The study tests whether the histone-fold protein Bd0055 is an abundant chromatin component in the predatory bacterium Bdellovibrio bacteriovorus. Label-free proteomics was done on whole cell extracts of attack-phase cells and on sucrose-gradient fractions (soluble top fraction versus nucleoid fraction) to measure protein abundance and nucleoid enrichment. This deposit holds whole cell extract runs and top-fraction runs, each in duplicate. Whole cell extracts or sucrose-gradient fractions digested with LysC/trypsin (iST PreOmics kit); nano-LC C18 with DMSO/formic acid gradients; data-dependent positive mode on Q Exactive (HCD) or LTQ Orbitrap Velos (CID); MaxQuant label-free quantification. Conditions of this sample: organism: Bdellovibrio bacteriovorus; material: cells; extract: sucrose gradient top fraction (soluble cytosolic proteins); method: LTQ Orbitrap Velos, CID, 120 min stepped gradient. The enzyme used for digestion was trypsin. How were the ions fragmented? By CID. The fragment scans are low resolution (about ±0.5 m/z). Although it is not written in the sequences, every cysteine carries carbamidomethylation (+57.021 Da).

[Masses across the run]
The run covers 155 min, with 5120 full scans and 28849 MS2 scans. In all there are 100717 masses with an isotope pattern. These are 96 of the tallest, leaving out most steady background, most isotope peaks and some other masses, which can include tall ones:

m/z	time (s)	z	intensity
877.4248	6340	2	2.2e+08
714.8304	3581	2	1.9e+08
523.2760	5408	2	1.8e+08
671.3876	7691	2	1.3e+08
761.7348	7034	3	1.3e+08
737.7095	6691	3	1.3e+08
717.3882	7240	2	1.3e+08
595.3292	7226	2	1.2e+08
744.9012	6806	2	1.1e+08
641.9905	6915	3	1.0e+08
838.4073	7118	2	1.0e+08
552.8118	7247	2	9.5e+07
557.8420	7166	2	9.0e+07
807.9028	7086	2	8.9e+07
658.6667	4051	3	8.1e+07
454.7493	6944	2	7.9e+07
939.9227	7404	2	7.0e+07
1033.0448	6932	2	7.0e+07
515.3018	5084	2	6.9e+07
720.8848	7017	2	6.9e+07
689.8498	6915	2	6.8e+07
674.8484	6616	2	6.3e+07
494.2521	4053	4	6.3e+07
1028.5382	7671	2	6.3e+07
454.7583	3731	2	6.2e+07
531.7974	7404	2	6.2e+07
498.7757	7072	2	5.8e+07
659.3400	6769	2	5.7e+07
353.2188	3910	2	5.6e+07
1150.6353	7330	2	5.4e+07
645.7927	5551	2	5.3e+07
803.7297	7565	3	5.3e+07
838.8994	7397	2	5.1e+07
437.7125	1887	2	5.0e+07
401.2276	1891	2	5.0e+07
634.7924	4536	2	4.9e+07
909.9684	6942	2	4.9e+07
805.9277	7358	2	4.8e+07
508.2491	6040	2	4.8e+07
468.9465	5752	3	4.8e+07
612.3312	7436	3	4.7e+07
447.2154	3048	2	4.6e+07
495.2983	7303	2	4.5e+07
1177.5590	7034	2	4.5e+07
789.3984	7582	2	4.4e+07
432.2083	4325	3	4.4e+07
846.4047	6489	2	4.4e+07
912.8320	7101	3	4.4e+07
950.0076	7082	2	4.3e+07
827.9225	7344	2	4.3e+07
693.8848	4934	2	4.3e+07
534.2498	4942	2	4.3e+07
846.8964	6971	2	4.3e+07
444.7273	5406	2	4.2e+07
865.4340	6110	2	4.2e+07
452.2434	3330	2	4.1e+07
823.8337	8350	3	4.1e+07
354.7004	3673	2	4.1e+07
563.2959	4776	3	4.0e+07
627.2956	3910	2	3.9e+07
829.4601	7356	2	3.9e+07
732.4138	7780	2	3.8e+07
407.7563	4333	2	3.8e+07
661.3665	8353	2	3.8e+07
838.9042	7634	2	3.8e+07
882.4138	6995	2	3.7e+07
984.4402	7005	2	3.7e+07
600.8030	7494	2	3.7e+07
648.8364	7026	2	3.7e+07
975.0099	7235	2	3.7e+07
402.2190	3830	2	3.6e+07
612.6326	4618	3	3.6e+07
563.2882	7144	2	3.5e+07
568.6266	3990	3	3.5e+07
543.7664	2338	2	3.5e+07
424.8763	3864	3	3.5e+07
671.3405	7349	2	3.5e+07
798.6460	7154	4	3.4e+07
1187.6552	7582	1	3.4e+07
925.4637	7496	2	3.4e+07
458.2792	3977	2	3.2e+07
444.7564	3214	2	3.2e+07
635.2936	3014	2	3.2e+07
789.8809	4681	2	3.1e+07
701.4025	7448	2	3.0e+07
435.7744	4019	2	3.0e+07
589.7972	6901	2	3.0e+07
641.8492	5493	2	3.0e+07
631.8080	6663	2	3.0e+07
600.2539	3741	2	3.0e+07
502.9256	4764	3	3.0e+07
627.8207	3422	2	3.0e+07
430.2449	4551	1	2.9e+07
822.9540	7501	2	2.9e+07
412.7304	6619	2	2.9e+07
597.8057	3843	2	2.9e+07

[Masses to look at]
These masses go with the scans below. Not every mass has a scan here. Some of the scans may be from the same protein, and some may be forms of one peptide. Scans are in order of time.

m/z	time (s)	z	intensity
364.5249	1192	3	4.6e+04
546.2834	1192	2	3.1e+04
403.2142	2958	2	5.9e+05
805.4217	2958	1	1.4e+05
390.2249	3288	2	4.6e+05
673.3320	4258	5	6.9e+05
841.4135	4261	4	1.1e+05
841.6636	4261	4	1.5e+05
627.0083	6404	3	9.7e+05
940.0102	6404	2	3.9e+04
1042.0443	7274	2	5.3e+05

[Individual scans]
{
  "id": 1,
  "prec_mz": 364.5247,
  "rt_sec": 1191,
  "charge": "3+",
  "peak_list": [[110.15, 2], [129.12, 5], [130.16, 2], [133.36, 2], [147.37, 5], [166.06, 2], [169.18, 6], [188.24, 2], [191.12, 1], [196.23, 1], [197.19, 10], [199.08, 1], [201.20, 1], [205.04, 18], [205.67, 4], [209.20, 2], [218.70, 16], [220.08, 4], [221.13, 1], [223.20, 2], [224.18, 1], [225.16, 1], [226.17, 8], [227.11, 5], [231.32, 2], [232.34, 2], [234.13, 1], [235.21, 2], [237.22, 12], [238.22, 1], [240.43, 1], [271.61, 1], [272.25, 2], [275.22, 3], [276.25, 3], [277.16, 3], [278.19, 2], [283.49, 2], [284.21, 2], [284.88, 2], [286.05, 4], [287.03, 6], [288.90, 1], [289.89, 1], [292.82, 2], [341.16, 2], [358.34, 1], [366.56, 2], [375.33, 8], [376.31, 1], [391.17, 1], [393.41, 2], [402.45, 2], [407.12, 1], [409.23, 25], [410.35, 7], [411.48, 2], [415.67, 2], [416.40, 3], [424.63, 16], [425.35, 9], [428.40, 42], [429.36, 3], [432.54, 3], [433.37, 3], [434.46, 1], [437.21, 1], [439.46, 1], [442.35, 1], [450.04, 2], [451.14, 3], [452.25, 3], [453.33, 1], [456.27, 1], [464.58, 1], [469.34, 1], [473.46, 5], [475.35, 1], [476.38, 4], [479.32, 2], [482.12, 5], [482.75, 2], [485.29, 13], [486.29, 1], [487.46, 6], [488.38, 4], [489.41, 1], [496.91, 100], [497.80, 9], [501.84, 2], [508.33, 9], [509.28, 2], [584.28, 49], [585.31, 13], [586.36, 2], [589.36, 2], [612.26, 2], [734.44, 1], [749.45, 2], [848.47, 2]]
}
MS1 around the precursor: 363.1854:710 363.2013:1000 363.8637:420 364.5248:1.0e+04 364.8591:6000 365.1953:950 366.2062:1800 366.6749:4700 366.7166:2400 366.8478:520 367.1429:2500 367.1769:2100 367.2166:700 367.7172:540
Top hit: VHRDPENPK (confident)
Source protein: Aspartate-semialdehyde dehydrogenase (asd, Q6MQI2)
Explained peaks:
ion	m/z
imm. H	110.15
y1	147.37
b3^2	197.19
a2	209.20
b2	237.22
b3-H2O	375.33
b3-H2O iso1	376.31
b7^2	424.63
y7^2	428.40
b8^2	473.46
y4	487.46
y8^2	496.91
b4	508.33
b4 iso1	509.28
y5	584.28
y5 iso1	585.31

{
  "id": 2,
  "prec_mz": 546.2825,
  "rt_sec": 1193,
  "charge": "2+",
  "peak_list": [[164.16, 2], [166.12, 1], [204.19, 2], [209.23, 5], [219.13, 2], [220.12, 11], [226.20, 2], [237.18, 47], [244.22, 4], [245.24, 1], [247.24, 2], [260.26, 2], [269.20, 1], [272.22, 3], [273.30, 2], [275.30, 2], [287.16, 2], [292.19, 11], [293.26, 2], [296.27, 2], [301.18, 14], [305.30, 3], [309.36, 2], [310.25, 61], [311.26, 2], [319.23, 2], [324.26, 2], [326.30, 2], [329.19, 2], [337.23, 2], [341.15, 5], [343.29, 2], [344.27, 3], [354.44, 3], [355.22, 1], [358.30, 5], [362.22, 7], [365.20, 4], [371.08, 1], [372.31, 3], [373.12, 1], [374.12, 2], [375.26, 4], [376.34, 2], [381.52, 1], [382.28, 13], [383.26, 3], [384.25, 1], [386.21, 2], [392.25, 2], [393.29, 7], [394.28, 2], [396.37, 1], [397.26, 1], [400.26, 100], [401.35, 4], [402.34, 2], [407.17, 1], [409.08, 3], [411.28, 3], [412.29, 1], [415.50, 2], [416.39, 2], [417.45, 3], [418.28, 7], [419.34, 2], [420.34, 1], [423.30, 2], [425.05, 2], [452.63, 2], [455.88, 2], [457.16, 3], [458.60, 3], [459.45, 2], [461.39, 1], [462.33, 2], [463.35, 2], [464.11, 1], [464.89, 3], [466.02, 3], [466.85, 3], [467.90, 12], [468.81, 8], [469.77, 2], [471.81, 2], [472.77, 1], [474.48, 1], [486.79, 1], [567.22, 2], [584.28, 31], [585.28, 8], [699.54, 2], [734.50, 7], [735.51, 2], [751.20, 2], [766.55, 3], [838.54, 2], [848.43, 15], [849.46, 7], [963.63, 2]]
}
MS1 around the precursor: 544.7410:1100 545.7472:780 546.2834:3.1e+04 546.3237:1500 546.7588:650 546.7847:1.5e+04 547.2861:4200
Top hit: VHRDPENPK (confident)
Source protein: Aspartate-semialdehyde dehydrogenase (asd, Q6MQI2)
Explained peaks:
ion	m/z
a2	209.23
b2-H2O	219.13
b2-NH3	220.12
b2	237.18
y2	244.22
y3	358.30
a3	365.20
b3-H2O	375.26
b3	393.29
b3 iso1	394.28
y5	584.28
y5 iso1	585.28
b6	734.50
b6 iso1	735.51
y7-NH3	838.54
b7	848.43
b7 iso1	849.46

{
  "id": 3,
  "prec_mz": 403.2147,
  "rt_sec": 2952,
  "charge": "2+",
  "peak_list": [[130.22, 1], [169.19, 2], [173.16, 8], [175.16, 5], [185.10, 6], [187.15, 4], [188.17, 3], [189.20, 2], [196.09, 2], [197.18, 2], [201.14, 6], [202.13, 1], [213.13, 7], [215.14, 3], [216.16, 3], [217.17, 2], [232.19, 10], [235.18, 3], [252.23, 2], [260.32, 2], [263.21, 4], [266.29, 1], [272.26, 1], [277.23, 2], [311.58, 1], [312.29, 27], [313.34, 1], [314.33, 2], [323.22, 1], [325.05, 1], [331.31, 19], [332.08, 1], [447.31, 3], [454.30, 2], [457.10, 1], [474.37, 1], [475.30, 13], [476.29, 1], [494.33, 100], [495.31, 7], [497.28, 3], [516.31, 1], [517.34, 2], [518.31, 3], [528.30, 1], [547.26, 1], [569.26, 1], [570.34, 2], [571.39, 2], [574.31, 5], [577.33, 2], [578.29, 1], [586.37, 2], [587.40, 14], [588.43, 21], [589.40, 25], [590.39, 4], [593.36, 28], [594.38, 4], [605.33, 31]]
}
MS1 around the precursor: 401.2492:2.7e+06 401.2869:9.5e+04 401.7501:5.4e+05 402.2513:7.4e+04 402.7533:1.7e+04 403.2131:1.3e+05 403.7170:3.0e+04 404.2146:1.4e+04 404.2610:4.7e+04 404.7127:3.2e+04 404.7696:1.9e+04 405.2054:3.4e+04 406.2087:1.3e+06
Top hit: DPVYVGR (confident)
Source protein: Aspartate-semialdehyde dehydrogenase (asd, Q6MQI2)
Explained peaks:
ion	m/z
y1	175.16
a2	185.10
b2	213.13
y2-NH3	215.14
y2	232.19
b3	312.29
y3	331.31
a4	447.31
b4	475.30
y4	494.33
y4 iso1	495.31
b5	574.31
y5	593.36
y5 iso1	594.38

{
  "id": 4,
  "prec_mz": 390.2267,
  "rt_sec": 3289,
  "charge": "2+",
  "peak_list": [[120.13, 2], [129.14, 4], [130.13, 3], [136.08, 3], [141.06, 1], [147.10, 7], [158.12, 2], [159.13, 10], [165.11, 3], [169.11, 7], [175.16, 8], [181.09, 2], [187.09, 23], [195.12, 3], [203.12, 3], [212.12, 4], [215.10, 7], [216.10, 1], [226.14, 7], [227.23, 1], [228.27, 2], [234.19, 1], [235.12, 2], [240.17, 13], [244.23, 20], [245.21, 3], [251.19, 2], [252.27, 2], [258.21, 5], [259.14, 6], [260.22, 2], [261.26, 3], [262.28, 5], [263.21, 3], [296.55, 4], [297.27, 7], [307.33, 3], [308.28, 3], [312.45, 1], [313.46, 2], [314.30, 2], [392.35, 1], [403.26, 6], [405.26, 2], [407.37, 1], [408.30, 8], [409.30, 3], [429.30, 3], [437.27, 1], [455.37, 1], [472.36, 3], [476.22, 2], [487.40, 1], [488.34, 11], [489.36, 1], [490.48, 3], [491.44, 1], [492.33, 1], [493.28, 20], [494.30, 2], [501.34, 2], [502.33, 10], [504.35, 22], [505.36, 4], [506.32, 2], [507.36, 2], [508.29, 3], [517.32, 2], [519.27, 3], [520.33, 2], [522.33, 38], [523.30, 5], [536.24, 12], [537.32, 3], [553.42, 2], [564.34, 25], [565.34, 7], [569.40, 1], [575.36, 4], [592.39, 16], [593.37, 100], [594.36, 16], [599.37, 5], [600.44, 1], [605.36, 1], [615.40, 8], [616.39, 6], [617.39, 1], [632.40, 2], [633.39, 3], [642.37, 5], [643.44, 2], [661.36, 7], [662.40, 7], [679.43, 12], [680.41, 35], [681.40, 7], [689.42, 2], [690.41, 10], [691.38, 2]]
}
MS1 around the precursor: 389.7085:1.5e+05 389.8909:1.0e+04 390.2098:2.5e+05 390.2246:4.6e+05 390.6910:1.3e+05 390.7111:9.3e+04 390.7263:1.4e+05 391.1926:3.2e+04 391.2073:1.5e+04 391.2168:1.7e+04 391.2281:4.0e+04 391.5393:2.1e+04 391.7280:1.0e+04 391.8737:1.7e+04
Top hit: VSAFTVR (fairly confident)
Source protein: Aspartate-semialdehyde dehydrogenase (asd, Q6MQI2)
Explained peaks:
ion	m/z
imm. F	120.13
a2	159.13
b2-H2O	169.11
y1	175.16
b2	187.09
b3-H2O	240.17
b3	258.21
b4	405.26
b5-H2O	488.34
b5-H2O iso1	489.36
y4-H2O	504.35
y4	522.33
y4 iso1	523.30
y5-H2O	575.36
y5	593.37
y5 iso1	594.36
y6-H2O	662.40
y6	680.41
y6 iso1	681.40

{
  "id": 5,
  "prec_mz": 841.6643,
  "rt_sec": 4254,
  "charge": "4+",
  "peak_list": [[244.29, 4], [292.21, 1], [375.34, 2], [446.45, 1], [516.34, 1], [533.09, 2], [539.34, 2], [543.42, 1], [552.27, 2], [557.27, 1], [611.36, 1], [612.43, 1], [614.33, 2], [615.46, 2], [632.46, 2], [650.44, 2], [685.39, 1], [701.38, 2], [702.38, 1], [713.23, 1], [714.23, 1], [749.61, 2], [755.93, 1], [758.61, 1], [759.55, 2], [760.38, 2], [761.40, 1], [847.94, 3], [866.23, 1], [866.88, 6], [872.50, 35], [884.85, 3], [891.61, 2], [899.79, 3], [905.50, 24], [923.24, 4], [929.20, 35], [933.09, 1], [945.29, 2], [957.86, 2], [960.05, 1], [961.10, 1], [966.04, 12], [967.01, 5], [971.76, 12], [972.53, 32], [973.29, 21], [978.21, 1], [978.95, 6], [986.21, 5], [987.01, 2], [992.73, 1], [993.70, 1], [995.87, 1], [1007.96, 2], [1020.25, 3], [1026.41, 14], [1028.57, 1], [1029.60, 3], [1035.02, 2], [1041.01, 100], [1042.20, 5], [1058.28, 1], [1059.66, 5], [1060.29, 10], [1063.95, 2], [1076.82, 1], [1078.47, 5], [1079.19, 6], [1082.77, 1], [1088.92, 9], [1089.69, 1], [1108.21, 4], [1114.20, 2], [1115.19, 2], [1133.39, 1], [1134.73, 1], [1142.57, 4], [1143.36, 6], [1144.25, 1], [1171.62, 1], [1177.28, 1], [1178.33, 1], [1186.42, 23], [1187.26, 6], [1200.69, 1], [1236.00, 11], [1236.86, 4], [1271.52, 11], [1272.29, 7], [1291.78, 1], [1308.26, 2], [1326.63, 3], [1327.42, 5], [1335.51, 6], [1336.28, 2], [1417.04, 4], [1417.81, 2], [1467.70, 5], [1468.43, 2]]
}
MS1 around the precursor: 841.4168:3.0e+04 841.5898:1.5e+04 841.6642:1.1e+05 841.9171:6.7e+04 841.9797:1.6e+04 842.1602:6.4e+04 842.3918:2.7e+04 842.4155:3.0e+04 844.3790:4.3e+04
Top hit: VSTYQAVSGAGQGGHDELIEQTTNHPKPTDPK as its M+1 isotope (tentative) or VSTYQAVSGAGQGGHDELIEQTTN(+0.98)HPKPTDPK (doubtful) or VSTYQAVSGAGQ(+0.98)GGHDELIEQTTNHPKPTDPK (doubtful)
Source protein: Aspartate-semialdehyde dehydrogenase (asd, Q6MQI2), if the peptide is right
Explained peaks, assuming the first:
ion	m/z
y2	244.29
y25^3	872.50
y26^3	905.50
y27^3	929.20
y28^3	971.76
y30^3	1059.66
y19^2	1079.19
y31^3	1088.92
y23^2	1236.00

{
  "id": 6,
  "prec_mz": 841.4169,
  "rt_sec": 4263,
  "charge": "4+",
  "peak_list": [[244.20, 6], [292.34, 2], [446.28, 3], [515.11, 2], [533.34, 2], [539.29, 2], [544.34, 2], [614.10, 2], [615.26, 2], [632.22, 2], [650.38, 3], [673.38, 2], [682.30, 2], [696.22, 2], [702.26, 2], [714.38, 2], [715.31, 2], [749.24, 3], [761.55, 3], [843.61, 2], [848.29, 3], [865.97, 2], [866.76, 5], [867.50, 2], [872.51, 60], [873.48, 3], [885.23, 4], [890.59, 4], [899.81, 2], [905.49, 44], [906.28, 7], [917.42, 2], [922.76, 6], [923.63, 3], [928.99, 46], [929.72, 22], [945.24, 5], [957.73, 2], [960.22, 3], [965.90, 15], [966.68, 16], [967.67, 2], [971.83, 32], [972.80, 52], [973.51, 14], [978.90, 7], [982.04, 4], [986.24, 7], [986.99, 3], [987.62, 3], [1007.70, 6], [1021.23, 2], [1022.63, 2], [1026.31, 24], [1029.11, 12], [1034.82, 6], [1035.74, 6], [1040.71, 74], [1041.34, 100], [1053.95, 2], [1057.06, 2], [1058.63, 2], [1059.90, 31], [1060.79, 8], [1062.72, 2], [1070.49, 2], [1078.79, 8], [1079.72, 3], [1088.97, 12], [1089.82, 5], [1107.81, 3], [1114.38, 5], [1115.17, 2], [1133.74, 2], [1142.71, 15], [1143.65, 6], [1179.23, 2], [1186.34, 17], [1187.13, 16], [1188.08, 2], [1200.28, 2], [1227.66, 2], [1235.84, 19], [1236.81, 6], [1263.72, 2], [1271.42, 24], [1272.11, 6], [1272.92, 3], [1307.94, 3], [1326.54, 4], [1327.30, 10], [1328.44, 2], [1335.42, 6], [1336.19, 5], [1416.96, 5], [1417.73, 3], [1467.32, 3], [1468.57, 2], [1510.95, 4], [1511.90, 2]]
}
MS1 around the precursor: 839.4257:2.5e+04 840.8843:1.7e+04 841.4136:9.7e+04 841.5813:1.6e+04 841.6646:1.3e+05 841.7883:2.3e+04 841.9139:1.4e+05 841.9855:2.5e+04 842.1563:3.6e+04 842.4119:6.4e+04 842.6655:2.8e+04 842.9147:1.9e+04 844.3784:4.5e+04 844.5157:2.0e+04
Top hit: VSTYQAVSGAGQGGHDELIEQTTNHPKPTDPK (confident)
Source protein: Aspartate-semialdehyde dehydrogenase (asd, Q6MQI2)
Explained peaks:
ion	m/z
y2	244.20
b6	650.38
y25^3	872.51
y26^3	905.49
y27^3	928.99
y28-H2O^3 or y28-NH3^3	965.90
y28^3	971.83
y17^2	982.04
y29^3	1026.31
b30^3	1040.71
y30^3	1059.90
y19^2	1078.79
y31^3	1088.97
y20^2	1107.81
y23^2 or y11	1235.84
b14	1263.72

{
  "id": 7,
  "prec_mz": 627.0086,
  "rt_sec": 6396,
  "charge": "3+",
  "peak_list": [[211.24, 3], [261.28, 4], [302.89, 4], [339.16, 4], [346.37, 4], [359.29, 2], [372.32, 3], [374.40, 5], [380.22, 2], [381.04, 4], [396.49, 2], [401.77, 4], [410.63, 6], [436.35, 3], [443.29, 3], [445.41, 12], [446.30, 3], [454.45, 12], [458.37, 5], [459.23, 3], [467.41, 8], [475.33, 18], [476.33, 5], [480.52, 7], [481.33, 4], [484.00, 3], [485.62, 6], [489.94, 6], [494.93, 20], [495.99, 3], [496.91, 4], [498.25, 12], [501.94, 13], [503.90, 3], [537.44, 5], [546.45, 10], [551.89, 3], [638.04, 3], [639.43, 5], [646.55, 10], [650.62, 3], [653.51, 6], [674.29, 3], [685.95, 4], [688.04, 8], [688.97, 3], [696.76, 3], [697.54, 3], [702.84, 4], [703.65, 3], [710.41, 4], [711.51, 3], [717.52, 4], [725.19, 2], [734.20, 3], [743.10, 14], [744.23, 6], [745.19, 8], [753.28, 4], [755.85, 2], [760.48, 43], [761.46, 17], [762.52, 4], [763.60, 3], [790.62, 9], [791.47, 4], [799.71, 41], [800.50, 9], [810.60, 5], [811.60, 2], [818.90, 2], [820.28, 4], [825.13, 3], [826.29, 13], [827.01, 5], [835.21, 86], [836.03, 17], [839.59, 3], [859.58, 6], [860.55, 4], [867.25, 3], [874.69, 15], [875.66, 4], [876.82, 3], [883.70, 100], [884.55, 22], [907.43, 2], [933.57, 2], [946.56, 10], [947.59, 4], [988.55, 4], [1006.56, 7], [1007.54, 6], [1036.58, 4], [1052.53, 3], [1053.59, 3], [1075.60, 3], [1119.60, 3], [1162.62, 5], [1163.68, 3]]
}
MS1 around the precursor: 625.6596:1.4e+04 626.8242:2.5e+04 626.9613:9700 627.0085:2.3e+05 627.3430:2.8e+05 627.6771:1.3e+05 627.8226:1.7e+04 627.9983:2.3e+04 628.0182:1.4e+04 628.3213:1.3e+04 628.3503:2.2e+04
Top hit: IPALNAHSESVWVTLNK (confident)
Source protein: Aspartate-semialdehyde dehydrogenase (asd, Q6MQI2)
Explained peaks:
ion	m/z
b2	211.24
y2	261.28
y3	374.40
b9^2	467.41
y4	475.33
y4 iso1	476.33
b10-H2O^2	501.94
b7	717.52
y13^2	743.10
y6	760.48
y6 iso1	761.46
y14-H2O^2	790.62
y14^2	799.71
y15-H2O^2 or y15-NH3^2	826.29
y15^2	835.21
y7	859.58
y16-H2O^2	874.69
y16^2	883.70
b9	933.57
y8	946.56
y8 iso1	947.59
y9	1075.60
b11	1119.60
y10	1162.62
y10 iso1	1163.68

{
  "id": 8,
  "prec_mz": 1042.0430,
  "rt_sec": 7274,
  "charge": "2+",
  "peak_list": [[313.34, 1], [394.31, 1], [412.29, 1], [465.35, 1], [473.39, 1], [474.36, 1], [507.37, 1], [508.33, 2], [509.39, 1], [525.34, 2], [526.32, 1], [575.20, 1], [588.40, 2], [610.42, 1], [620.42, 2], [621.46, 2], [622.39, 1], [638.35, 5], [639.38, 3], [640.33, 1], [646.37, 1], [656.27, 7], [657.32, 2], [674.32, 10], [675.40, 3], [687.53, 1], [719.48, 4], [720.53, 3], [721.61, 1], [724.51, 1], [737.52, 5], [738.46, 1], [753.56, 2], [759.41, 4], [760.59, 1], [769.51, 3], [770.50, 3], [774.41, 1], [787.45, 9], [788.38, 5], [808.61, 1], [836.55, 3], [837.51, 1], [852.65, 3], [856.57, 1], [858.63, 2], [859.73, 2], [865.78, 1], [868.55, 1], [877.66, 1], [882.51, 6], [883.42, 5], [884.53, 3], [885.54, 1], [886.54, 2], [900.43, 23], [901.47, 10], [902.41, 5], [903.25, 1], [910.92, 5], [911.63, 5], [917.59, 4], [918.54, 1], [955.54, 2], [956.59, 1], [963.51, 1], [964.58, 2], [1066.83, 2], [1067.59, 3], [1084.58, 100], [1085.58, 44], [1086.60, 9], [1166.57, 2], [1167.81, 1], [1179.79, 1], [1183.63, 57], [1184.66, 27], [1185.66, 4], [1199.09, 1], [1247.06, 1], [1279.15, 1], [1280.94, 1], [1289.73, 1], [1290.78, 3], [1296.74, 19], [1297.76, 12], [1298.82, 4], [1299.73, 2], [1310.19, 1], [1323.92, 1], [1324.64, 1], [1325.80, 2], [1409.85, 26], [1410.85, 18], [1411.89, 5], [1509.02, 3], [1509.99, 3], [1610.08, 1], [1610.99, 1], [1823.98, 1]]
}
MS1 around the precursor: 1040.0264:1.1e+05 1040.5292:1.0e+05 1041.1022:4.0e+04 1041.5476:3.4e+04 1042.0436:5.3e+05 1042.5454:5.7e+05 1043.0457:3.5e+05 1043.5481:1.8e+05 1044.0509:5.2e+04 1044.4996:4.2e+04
Top hit: M(+15.99)DPNTVLIVPEVNGDLVNK (confident)
Source protein: Aspartate-semialdehyde dehydrogenase (asd, Q6MQI2)
Explained peaks:
ion	m/z
b6-H2O	656.27
b6	674.32
b6 iso1	675.40
b7-H2O	769.51
b7	787.45
b7 iso1	788.38
y8	858.63
b8-H2O	882.51
b8	900.43
b8 iso1	901.47
y10-NH3	1067.59
y10	1084.58
y10 iso1	1085.58
y11-NH3	1166.57
y11	1183.63
y11 iso1	1184.66
y12	1296.74
y12 iso1	1297.76
y13	1409.85
y13 iso1	1410.85
y14	1509.02
y14 iso1	1509.99

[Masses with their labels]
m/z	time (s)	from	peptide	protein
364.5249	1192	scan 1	VHRDPENPK	asd
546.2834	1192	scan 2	VHRDPENPK	asd
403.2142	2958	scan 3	DPVYVGR	asd
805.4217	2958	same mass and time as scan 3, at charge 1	DPVYVGR	asd
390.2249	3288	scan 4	VSAFTVR	asd
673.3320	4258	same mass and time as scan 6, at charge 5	VSTYQAVSGAGQGGHDELIEQTTNHPKPTDPK	asd
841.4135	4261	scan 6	VSTYQAVSGAGQGGHDELIEQTTNHPKPTDPK	asd
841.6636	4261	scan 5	VSTYQAVSGAGQGGHDELIEQTTNHPKPTDPK as its M+1 isotope (only a guess)	asd, if the peptide is right
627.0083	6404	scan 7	IPALNAHSESVWVTLNK	asd
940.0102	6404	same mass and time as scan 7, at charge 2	IPALNAHSESVWVTLNK	asd
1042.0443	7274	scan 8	M(+15.99)DPNTVLIVPEVNGDLVNK	asd

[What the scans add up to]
- Scans 1, 2, 3, 4, 6, 7 and 8: 6 peptides of Aspartate-semialdehyde dehydrogenase (asd, Q6MQI2). These scans cover residues 93-111, 146-177, 221-244 and 282-297 of its 326 residues. Scan 5 may belong here too.